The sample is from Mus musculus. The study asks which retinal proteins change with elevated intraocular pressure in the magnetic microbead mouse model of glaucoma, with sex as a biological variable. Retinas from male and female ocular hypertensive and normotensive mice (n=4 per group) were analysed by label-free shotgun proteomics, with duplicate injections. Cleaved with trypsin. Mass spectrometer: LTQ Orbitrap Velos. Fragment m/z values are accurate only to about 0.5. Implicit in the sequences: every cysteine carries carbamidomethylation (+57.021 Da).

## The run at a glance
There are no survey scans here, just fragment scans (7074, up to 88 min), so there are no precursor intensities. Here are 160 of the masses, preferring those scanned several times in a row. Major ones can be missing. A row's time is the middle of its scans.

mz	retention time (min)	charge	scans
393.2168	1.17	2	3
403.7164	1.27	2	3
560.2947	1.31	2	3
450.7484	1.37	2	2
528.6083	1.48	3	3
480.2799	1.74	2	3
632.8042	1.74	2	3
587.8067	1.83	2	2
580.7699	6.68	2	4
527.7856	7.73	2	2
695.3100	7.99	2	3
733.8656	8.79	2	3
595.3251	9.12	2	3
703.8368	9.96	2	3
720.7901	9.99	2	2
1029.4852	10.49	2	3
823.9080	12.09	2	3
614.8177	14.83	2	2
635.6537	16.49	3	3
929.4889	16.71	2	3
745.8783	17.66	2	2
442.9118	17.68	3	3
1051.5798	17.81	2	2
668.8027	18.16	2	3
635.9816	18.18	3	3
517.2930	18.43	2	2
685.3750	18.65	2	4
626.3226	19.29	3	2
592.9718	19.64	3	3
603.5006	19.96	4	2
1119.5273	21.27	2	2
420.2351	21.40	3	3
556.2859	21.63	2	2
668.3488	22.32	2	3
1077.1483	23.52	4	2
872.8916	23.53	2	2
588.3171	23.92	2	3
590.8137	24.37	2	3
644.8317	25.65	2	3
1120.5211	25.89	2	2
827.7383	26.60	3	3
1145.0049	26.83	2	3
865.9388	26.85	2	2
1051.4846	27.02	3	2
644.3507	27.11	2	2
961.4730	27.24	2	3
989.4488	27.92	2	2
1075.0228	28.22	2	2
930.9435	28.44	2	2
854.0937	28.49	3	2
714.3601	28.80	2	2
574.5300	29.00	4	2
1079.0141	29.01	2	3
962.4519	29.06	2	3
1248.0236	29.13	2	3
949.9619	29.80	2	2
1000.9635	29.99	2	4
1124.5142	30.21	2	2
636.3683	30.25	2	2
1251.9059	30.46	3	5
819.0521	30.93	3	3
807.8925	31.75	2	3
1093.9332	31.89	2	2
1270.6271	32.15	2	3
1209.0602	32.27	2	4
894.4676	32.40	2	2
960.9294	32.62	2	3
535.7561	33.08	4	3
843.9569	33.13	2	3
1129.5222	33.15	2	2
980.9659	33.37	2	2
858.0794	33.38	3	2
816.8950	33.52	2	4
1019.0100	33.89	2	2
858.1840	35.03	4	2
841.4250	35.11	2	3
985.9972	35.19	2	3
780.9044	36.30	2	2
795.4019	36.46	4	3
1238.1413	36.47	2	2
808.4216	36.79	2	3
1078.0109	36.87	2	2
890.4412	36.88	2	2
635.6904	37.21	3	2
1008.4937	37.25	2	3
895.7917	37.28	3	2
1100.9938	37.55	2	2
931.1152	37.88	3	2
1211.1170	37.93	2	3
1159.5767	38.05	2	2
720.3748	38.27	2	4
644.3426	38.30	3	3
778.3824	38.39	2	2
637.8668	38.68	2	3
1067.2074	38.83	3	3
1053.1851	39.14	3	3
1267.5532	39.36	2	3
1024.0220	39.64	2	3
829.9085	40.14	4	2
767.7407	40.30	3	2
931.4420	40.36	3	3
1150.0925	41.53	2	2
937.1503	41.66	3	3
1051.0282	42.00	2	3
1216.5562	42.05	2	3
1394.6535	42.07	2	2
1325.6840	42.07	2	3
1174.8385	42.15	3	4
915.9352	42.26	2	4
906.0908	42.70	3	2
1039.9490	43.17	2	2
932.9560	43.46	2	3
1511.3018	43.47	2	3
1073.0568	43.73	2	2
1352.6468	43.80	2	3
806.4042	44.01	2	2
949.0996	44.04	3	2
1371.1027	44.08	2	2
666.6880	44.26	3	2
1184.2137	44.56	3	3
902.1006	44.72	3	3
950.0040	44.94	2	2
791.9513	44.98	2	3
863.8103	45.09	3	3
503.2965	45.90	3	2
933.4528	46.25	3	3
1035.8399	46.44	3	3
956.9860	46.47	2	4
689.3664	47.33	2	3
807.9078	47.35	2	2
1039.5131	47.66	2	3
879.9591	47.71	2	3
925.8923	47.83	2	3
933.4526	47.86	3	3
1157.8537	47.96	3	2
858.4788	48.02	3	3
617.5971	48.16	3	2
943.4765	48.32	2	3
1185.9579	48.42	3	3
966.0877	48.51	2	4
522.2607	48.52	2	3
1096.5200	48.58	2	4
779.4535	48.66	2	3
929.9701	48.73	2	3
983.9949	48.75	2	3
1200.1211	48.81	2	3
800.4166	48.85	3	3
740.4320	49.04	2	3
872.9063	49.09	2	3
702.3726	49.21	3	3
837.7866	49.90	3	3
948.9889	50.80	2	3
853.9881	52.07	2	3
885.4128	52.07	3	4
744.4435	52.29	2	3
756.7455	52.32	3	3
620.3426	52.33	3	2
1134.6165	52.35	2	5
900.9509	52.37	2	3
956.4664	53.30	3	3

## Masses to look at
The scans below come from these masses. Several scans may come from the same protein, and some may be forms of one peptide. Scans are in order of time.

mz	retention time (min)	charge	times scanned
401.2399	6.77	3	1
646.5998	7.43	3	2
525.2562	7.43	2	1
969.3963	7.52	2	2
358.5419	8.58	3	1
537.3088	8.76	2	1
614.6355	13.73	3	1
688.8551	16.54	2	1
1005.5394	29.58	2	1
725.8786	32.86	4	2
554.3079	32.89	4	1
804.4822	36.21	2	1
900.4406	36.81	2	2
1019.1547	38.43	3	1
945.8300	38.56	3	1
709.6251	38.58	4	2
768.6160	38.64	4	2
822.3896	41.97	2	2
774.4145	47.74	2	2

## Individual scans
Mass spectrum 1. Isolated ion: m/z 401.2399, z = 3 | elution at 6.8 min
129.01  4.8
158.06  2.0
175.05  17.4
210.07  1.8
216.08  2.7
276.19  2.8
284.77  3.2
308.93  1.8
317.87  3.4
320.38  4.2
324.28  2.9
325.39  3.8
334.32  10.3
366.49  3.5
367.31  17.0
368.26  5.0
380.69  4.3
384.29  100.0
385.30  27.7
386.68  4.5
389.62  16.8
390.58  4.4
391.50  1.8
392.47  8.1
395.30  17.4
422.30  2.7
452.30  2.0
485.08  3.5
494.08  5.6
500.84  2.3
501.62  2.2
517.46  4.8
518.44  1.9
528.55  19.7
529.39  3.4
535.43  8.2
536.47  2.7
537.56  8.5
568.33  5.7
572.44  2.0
Peak assignments:
422.30  y3 +FKK
535.43  y4 +I
317.87  y5 2+ +V
568.33  b5
284.77  b5 2+
334.32  b6 2+ +V
528.55  b9 2+ +IFK
395.30  p-H2O 3+
536.47  y4 isotope
Leading candidate: TNKSHVIFKK (confidence 0.99)
Protein: S-arrestin (Sag, P20443)

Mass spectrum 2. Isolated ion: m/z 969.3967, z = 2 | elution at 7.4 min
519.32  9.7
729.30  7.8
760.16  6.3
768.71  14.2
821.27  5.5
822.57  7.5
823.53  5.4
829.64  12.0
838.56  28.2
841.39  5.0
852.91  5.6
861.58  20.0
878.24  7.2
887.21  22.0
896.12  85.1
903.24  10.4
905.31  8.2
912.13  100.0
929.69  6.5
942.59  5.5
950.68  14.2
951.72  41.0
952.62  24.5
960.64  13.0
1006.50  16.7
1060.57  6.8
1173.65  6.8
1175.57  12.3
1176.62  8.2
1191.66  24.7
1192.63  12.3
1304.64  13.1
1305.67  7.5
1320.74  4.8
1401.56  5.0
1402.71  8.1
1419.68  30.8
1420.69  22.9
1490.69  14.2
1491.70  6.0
Peak assignments:
519.32  y5
878.24  y8 +DED
1006.50  y9 +K
1191.66  y11 +GK
1320.74  y12 +E
768.71  y14 2+ +NT
861.58  y16 2+ +GE
912.13  y17 2+ +T
1060.57  b10
1175.57  b11 +D
1304.64  b12 +E
1419.68  b13 +D
1490.69  b14 +A
838.56  b16 2+ +GQ
896.12  b17 2+ +D
1173.65  y11-H2O
729.30  b7-H2O
1401.56  b13-H2O
1402.71  b13-NH3
960.64  p-H2O 2+
1176.62  b11 isotope
1192.63  y11 isotope
1305.67  b12 isotope
1420.69  b13 isotope
1491.70  b14 isotope
Leading candidate: DTGENTEGKKDEDAGQDE (confidence 0.99)
Protein: S-arrestin (Sag, P20443)

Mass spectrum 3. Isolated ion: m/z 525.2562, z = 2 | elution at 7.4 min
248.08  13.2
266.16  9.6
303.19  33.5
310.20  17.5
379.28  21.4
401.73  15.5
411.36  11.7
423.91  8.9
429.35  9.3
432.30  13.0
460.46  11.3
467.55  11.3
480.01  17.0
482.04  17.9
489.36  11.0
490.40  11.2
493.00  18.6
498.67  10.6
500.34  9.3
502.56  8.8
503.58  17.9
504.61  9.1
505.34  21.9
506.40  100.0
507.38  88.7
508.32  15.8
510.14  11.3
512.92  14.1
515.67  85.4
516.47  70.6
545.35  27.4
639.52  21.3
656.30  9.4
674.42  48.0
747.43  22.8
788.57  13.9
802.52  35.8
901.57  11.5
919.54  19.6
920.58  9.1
Peak assignments:
303.19  y2 +QR
432.30  y3 +E
545.35  y4 +L
674.42  y5 +E
802.52  y6 +K
482.04  y7 2+ +C
248.08  b2 +SC
505.34  b4 +KE
747.43  b6 +LE
Leading candidate: SCKELEQR (confidence 0.99)
Protein: Rootletin (Crocc, Q8CJ40)

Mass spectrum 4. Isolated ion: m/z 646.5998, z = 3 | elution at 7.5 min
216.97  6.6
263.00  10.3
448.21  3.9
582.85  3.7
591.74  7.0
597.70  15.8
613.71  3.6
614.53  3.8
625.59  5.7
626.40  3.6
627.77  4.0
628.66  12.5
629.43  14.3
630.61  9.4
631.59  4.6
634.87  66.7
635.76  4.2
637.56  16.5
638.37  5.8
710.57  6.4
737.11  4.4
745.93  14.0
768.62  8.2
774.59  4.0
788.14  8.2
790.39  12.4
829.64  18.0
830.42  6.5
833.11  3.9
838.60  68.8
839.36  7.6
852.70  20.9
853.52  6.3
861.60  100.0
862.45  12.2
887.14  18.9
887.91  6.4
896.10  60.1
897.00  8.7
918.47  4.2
Same neutral mass as scan 2, at another charge and at about the same time. The peaks in common include scan 2's b16 2+, b17 2+, y14 2+ and y16 2+.
Peak assignments:
263.00  y2 +DE
448.21  y4 +GQ
768.62  y14 2+
833.11  y15 2+ +E
861.60  y16 2+ +G
216.97  b2 +DT
710.57  b13 2+
745.93  b14 2+ +A
774.59  b15 2+ +G
838.60  b16 2+ +Q
896.10  b17 2+ +D
597.70  b17 3+
829.64  b16-H2O 2+
887.14  b17-H2O 2+
Leading candidate: DTGENTEGKKDEDAGQDE (confidence 0.90)
Protein: S-arrestin (Sag, P20443)

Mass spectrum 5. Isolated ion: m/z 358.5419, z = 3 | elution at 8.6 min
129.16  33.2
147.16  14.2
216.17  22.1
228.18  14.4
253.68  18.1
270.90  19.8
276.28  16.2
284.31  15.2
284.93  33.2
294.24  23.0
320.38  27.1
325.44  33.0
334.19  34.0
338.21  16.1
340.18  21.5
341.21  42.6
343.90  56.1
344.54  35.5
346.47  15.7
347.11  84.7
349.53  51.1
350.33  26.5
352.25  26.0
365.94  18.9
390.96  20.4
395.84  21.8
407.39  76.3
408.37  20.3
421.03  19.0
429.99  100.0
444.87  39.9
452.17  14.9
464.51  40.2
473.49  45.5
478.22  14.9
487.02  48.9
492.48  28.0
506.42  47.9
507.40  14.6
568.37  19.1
Relative to scan 1, this peptide measures about 128.09 Da lighter. The peaks in common include scan 1's b5, b5 2+ and b6 2+. Shifted by that mass, divided by the ion's charge: that scan's b9 2+ to 464.51 (b8 2+ here), y3 to 294.24 (y2 here), y4 to 407.39 (y3 here), y5 2+ to 253.68 (y4 2+ here).
Peak assignments:
147.16  y1 +K
294.24  y2 +F
407.39  y3 +I
506.42  y4 +V
253.68  y4 2+
365.94  y6 2+ +SH
429.99  y7 2+ +K
487.02  y8 2+ +N
568.37  b5
284.93  b5 2+
334.19  b6 2+ +V
390.96  b7 2+ +I
464.51  b8 2+ +F
129.16  y1-H2O
216.17  b2 or b4 2+
408.37  y3 isotope
507.40  y4 isotope
Leading candidate: TNKSHVIFK (confidence 0.99)
Protein: S-arrestin (Sag, P20443)

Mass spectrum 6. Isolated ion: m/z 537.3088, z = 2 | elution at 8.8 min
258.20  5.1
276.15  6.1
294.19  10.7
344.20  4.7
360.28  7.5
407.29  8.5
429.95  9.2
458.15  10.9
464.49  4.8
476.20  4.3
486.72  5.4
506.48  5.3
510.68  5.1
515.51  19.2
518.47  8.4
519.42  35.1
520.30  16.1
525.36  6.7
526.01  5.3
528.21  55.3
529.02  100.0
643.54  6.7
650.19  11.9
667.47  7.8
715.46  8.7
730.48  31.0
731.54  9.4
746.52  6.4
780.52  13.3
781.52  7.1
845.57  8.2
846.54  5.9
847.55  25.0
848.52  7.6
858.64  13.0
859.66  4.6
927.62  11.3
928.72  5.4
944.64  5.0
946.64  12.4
The same neutral mass as scan 5, at another charge and at about the same time. Recurring here: that scan's y2, y3, y4 and y7 2+.
Peak assignments:
294.19  y2 +FK
407.29  y3 +I
506.48  y4 +V
643.54  y5 +H
730.48  y6 +S
858.64  y7 +K
429.95  y7 2+
344.20  b3 +TNK
667.47  b6 +SHV
780.52  b7 +I
927.62  b8 +F
528.21  p-H2O 2+
731.54  y6 isotope
781.52  b7 isotope
859.66  y7 isotope
928.72  b8 isotope
Leading candidate: TNKSHVIFK (confidence 0.99)
Protein: S-arrestin (Sag, P20443)

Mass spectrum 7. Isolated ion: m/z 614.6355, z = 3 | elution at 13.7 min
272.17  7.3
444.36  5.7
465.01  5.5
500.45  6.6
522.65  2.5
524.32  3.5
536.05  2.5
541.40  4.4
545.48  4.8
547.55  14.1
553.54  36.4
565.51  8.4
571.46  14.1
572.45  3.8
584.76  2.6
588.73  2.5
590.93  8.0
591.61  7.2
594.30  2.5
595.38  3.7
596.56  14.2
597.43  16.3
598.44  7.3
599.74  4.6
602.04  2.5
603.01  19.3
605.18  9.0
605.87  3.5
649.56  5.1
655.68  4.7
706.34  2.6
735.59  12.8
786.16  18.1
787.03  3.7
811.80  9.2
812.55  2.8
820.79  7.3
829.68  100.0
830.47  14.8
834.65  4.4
Peak assignments:
545.48  y4
735.59  y11 2+
786.16  y12 2+ +T
829.68  y13 2+ +S
553.54  y13 3+
272.17  b3 +ALS
599.74  b10 2+
Leading candidate: ALSTCEHDRQVLQER (confidence 0.99)
Protein: Rootletin (Crocc, Q8CJ40)

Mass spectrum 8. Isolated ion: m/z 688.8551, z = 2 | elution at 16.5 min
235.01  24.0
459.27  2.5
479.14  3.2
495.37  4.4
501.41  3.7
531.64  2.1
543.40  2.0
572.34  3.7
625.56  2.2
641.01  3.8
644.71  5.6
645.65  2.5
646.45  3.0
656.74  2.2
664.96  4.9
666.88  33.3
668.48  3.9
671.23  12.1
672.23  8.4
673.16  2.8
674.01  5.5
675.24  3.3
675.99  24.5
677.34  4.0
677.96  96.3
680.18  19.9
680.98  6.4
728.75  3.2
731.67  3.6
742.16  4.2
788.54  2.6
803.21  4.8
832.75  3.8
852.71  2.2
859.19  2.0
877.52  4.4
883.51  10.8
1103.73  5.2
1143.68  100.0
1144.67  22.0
Peak assignments:
877.52  y8
788.54  b8
572.34  y5-NH3
680.18  p-H2O 2+
Leading candidate: ALSLDNSSQVSQK (confidence 0.90)
Protein: Retinitis pigmentosa 1-like 1 protein (Rp1l1, Q8CGM2)

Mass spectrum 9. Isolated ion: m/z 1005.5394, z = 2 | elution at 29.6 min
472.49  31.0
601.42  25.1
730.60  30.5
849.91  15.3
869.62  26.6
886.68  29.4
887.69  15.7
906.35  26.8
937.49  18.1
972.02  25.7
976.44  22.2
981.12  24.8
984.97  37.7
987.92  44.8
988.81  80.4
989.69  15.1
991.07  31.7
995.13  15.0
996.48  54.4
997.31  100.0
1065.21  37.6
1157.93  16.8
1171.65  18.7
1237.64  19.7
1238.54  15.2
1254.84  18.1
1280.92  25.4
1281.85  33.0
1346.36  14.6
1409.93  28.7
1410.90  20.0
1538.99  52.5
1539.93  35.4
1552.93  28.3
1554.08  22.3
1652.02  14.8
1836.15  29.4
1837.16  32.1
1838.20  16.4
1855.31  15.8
Peak assignments:
472.49  y4
601.42  y5 +E
730.60  y6 +E
886.68  y7 +R
849.91  y14 2+
906.35  y15 2+ +L
1280.92  b11
1409.93  b12 +E
1538.99  b13 +E
1652.02  b14 +L
1836.15  b16 +LA
869.62  y7-NH3
1254.84  y10-NH3
1552.93  y13-NH3
996.48  p-H2O 2+
887.69  y7 isotope
1410.90  b12 isotope
1539.93  b13 isotope
1554.08  y13-NH3 isotope
1837.16  b16 isotope
Leading candidate: AQLQGQLQQEREELLAR (confidence 0.99)
Protein: Rootletin (Crocc, Q8CJ40)

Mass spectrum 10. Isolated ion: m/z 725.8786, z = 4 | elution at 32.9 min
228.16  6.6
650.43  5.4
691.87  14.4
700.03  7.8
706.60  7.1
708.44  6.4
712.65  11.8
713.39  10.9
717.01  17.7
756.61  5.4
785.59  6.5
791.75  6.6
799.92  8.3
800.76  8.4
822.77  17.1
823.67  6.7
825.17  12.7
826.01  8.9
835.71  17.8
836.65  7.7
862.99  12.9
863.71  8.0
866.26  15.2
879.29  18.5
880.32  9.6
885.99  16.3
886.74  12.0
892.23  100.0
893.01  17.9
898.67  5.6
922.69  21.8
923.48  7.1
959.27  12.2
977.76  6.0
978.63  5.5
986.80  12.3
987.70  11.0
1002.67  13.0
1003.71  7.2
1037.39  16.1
Peak assignments:
700.03  y12 2+
756.61  y13 2+ +L
799.92  y14 2+ +S
835.71  y15 2+ +A
879.29  y16 2+ +S
922.69  y17 2+ +S
986.80  y18 2+ +Q
1037.39  y19 2+ +T
691.87  y19 3+
825.17  y23 3+
862.99  y24 3+ +L
892.23  y25 3+ +S
228.16  b2 +VQ
Leading candidate: VQSLTDALTQSSASLSSTQDKNLHLQK (confidence 0.99)
Protein: Rootletin (Crocc, Q8CJ40)

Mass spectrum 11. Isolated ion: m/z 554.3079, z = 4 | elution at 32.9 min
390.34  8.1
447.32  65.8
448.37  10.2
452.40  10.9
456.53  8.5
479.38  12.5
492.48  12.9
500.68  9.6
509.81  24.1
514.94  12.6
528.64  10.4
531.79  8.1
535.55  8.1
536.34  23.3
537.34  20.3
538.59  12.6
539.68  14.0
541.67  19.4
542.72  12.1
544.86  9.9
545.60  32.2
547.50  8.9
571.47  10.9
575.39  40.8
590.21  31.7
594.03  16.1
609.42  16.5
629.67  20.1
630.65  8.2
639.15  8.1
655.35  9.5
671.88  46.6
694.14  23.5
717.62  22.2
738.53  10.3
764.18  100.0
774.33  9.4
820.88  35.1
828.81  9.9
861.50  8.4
Peak assignments:
390.34  y3 +SQR
447.32  y4 +G
575.39  y5 +Q
594.03  y10 2+
629.67  y11 2+ +A
694.14  y12 2+ +E
479.38  b9 2+
514.94  b10 2+ +A
571.47  b11 2+ +L
764.18  b14 2+ +KQE
820.88  b15 2+ +L
590.21  b16 3+ +Q
448.37  y4 isotope
Leading candidate: LLKGESSLEALKQELQGSQR (confidence 0.99)
Protein: Rootletin (Crocc, Q8CJ40)

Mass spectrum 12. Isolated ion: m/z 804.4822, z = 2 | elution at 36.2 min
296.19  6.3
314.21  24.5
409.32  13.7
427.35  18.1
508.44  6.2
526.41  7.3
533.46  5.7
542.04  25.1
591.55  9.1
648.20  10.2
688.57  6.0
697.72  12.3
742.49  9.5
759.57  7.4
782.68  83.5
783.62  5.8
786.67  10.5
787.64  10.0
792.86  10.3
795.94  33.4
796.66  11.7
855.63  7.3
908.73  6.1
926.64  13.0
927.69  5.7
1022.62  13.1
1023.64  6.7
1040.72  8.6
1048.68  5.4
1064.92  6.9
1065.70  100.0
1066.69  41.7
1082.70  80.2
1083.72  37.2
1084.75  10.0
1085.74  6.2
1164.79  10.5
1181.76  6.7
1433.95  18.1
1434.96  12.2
Peak assignments:
759.57  y6
1082.70  y9 +PLL
542.04  y9 2+
1181.76  y10 +V
591.55  y10 2+
648.20  y11 2+ +L
697.72  y12 2+ +V
314.21  b3 +TLV
427.35  b4 +L
526.41  b5 +V
1433.95  b13
742.49  y6-NH3
855.63  y7-NH3
1065.70  y9-NH3
1164.79  y10-NH3
296.19  b3-H2O
409.32  b4-H2O
508.44  b5-H2O
795.94  p-H2O 2+
1066.69  y9-NH3 isotope
1083.72  y9 isotope
1434.96  b13 isotope
Leading candidate: TLVLVPLLANNRER (confidence 0.99)
Protein: S-arrestin (Sag, P20443)

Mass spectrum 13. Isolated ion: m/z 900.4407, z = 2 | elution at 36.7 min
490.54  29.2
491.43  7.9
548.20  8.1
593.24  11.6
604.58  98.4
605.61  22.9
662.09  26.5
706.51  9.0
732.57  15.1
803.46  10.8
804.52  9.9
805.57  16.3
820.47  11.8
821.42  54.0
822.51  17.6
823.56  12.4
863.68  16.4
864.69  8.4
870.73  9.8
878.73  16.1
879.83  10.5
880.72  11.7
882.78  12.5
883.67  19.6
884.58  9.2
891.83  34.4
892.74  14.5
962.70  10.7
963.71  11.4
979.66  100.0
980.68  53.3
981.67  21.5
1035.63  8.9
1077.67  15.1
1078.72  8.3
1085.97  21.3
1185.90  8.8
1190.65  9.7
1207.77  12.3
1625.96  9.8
Peak assignments:
880.72  y7
979.66  y8 +V
490.54  y8 2+
548.20  y9 2+ +D
1207.77  y10 +I
604.58  y10 2+
662.09  y11 2+ +D
593.24  b5
706.51  b6 +I
821.42  b7 +D
1625.96  b14
732.57  y6-NH3
962.70  y8-NH3
1077.67  y9-NH3
1190.65  y10-NH3
803.46  b7-H2O
891.83  p-H2O 2+
822.51  b7 isotope
980.68  y8 isotope
1078.72  y9-NH3 isotope
Leading candidate: YGQEDIDVMGLTFRR (confidence 0.90)
Protein: S-arrestin (Sag, P20443)

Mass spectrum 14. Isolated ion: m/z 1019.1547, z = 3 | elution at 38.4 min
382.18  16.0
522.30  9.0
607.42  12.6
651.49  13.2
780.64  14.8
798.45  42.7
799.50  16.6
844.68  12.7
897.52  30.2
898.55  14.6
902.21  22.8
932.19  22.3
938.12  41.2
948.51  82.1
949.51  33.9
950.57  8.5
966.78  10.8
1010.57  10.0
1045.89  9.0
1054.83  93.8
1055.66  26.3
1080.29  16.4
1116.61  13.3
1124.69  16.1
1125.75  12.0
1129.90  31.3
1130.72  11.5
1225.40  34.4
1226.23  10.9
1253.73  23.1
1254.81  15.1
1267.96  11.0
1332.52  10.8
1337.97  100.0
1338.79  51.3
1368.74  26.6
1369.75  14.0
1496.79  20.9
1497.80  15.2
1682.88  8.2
Peak assignments:
522.30  y4
651.49  y5 +E
798.45  y6 +F
897.52  y7 +V
1010.57  y8 +L
1124.69  y9 +N
1253.73  y10 +E
1368.74  y11 +D
1496.79  y12 +Q
1682.88  y14 +SV
1054.83  y18 2+
1225.40  y21 2+ +PED
1337.97  y23 2+ +PQ
938.12  y24 3+ +H
382.18  b3 +LMH
607.42  b5 +PQ
948.51  b8 +PED
1116.61  b10 +PA
780.64  b14 2+
844.68  b15 2+ +Q
902.21  b16 2+ +D
966.78  b17 2+ +E
1080.29  b19 2+ +NL
1129.90  b20 2+ +V
1267.96  b22 2+ +FE
1332.52  b23 2+ +E
799.50  y6 isotope
898.55  y7 isotope
949.51  b8 isotope
1125.75  y9 isotope
1254.81  y10 isotope
1369.75  y11 isotope
1497.80  y12 isotope
Leading candidate: LMHPQPEDPAKESVQDENLVFEEFAR (confidence 0.99)
Protein: S-arrestin (Sag, P20443)

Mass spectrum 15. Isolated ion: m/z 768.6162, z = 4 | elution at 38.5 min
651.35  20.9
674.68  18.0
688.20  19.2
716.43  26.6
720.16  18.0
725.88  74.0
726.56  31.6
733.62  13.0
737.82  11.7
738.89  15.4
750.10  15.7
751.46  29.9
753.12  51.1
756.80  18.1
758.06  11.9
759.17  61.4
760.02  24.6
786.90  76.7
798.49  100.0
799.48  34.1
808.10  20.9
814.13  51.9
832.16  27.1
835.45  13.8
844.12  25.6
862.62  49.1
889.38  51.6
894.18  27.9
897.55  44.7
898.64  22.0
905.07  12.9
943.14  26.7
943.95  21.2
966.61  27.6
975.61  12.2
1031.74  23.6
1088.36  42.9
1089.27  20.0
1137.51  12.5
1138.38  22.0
Compared with scan 14, this peptide measures about 15.99 Da heavier. Shared peaks include that scan's y5, y6 and y7. Shifted by that mass, divided by the ion's charge: scan 14's b19 2+ to 1088.36, b20 2+ to 1137.51.
Peak assignments:
651.35  y5
798.49  y6 +F
897.55  y7 +V
738.89  b13 2+
1031.74  b18 2+
1088.36  b19 2+ +L
725.88  b19 3+
1137.51  b20 2+ +V
799.48  y6 isotope
898.64  y7 isotope
Leading candidate: LM[Oxidation]HPQPEDPAKESVQDENLVFEEFAR (confidence 0.90)
Protein: S-arrestin (Sag, P20443)

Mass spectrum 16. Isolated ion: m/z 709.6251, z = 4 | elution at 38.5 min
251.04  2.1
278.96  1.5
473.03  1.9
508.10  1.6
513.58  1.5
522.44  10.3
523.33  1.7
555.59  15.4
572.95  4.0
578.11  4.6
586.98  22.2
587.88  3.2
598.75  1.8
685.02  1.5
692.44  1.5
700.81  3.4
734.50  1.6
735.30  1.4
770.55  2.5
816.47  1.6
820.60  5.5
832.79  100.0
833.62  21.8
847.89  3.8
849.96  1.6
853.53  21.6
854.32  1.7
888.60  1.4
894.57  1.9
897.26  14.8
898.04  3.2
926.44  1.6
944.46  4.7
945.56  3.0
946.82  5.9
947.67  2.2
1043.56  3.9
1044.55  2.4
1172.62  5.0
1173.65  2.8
Peak assignments:
770.55  y7
832.79  y16 2+
555.59  y16 3+
897.26  y17 2+ +E
946.82  y18 2+ +V
853.53  y24 3+
944.46  b8
1043.56  b9 +V
522.44  b9 2+
1172.62  b10 +E
586.98  b10 2+
820.60  b15 2+
251.04  a2
945.56  b8 isotope
1044.55  b9 isotope
1173.65  b10 isotope
Leading candidate: DYVDHVSQVEPVDGVVLVDPELVKGK (confidence 0.90)
Protein: S-arrestin (Sag, P20443)

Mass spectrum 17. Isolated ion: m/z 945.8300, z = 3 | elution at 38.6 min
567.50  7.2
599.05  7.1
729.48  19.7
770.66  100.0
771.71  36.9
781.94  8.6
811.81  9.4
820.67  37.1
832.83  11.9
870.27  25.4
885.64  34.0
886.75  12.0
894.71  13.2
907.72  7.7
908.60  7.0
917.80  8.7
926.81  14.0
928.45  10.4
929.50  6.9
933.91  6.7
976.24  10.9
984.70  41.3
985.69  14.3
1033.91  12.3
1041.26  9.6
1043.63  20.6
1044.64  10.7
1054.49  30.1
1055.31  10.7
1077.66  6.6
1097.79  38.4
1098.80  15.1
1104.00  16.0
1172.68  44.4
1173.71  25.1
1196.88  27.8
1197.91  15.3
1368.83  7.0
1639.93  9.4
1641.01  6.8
Same neutral mass as scan 16, at another charge and at about the same time. Recurring here: scan 16's b9, b10, b15 2+, y7 and y16 2+.
Peak assignments:
770.66  y7
885.64  y8 +D
984.70  y9 +V
1097.79  y10 +L
1196.88  y11 +V
599.05  y11 2+
832.83  y16 2+
1054.49  y20 2+
1104.00  y21 2+ +V
781.94  y22 3+ +H
907.72  y25 3+ +YVD
729.48  b6
1043.63  b9 +SQV
1172.68  b10 +E
1368.83  b12 +PV
1639.93  b15 +DGV
820.67  b15 2+
870.27  b16 2+ +V
926.81  b17 2+ +L
976.24  b18 2+ +V
1033.91  b19 2+ +D
917.80  b17-H2O 2+
771.71  y7 isotope
886.75  y8 isotope
985.69  y9 isotope
1044.64  b9 isotope
1098.80  y10 isotope
1173.71  b10 isotope
1197.91  y11 isotope
1641.01  b15 isotope
Leading candidate: DYVDHVSQVEPVDGVVLVDPELVKGK (confidence 0.90)
Protein: S-arrestin (Sag, P20443)

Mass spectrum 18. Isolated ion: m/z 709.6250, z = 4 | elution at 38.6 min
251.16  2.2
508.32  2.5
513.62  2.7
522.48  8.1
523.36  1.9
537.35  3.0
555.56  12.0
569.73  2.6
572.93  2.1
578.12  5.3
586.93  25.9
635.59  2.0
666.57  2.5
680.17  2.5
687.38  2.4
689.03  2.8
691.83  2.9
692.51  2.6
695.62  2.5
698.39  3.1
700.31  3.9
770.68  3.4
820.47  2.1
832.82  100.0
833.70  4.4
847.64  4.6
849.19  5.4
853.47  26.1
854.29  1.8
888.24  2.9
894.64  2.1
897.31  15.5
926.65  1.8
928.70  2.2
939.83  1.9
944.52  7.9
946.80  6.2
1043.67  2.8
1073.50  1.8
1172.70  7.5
Same precursor as scan 16 and at about the same time. Recurring here: that scan's b10, b10 2+, y7, y16 2+, y16 3+, y17 2+, y18 2+ and y24 3+.
Peak assignments:
770.68  y7
832.82  y16 2+
555.56  y16 3+
897.31  y17 2+ +E
946.80  y18 2+ +V
853.47  y24 3+
944.52  b8
1043.67  b9 +V
522.48  b9 2+
1172.70  b10 +E
586.93  b10 2+
888.24  y17-H2O 2+
251.16  a2
Leading candidate: DYVDHVSQVEPVDGVVLVDPELVKGK (confidence 0.90)
Protein: S-arrestin (Sag, P20443)

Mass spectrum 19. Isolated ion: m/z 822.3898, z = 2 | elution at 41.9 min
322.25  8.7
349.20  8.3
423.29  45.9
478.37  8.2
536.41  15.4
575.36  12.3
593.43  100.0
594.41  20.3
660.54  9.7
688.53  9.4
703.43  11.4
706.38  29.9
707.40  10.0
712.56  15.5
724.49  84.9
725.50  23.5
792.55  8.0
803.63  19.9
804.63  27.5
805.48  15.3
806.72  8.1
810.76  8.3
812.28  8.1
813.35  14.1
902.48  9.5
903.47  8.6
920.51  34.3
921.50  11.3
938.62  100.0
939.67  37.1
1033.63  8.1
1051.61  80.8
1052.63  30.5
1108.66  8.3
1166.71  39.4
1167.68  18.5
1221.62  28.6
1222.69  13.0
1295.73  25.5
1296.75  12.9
Compared with scan 13, the neutral mass is about 156.10 Da lighter. The peaks in common include scan 13's b6. Moved by the same mass: scan 13's y7 to 724.49 (y6 here), y10 to 1051.61 (y9 here).
Peak assignments:
322.25  y2 +FR
423.29  y3 +T
536.41  y4 +L
593.43  y5 +G
724.49  y6 +M
938.62  y8 +DV
1051.61  y9 +I
1166.71  y10 +D
1295.73  y11 +E
712.56  y12 2+ +Q
349.20  b3 +YGQ
478.37  b4 +E
706.38  b6 +DI
920.51  b8 +DV
1108.66  b10 +MG
1221.62  b11 +L
703.43  y12-H2O 2+
688.53  b6-H2O
902.48  b8-H2O
1033.63  y9-H2O or b9-H2O
813.35  p-H2O 2+
594.41  y5 isotope
707.40  b6 isotope
725.50  y6 isotope
939.67  y8 isotope
1052.63  y9 isotope
1167.68  y10 isotope
1222.69  b11 isotope
1296.75  y11 isotope
Leading candidate: YGQEDIDVMGLTFR (confidence 0.99)
Protein: S-arrestin (Sag, P20443)

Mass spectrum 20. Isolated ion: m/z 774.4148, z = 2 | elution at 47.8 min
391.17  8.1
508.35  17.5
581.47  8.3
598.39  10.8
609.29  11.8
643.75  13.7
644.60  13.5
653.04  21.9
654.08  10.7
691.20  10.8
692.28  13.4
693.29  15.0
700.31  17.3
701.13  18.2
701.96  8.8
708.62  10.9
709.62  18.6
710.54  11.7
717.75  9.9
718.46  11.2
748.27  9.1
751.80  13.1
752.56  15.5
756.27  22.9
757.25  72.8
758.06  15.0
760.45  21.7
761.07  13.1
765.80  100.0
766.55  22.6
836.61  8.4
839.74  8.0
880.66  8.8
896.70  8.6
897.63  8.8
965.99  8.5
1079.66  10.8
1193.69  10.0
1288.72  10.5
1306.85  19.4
Peak assignments:
757.25  y6
1306.85  y11
692.28  b6
1079.66  b9 +VCQ
653.04  b11 2+ +KP
839.74  y7-NH3
1288.72  y11-H2O
765.80  p-H2O 2+
758.06  y6 isotope
Leading candidate: KLSYAEVCQKPPK (confidence 0.98)
Protein: La-related protein 4 (Larp4, Q8BWW4)

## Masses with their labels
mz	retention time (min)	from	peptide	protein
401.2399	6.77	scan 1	TNKSHVIFKK	Sag
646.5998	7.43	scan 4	DTGENTEGKKDEDAGQDE	Sag
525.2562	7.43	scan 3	SCKELEQR	Crocc
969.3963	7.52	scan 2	DTGENTEGKKDEDAGQDE	Sag
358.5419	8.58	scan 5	TNKSHVIFK	Sag
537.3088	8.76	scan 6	TNKSHVIFK	Sag
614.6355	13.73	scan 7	ALSTCEHDRQVLQER	Crocc
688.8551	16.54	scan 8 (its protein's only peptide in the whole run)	ALSLDNSSQVSQK	Rp1l1 (rests on one peptide)
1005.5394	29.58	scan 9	AQLQGQLQQEREELLAR	Crocc
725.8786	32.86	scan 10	VQSLTDALTQSSASLSSTQDKNLHLQK	Crocc
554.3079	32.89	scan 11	LLKGESSLEALKQELQGSQR	Crocc
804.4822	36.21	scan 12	TLVLVPLLANNRER	Sag
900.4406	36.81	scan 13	YGQEDIDVMGLTFRR	Sag
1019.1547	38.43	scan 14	LMHPQPEDPAKESVQDENLVFEEFAR	Sag
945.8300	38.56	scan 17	DYVDHVSQVEPVDGVVLVDPELVKGK	Sag
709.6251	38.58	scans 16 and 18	DYVDHVSQVEPVDGVVLVDPELVKGK	Sag
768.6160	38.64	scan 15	LM[Oxidation]HPQPEDPAKESVQDENLVFEEFAR	Sag
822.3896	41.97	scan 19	YGQEDIDVMGLTFR	Sag
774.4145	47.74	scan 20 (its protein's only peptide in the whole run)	KLSYAEVCQKPPK	Larp4 (rests on one peptide)

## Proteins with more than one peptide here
- Scans 1, 2, 4, 5, 6, 12, 13, 14, 15, 16, 17, 18 and 19: 8 peptides of S-arrestin (Sag, P20443). These scans cover residues 7-16, 31-56, 68-82, 278-291, 356-381 and 386-403 of its 403 residues.
- Scans 3, 7, 9, 10 and 11: 5 peptides of Rootletin (Crocc, Q8CJ40). These scans cover residues 269-276, 1015-1031, 1332-1351 and 1721-1762 of its 2009 residues.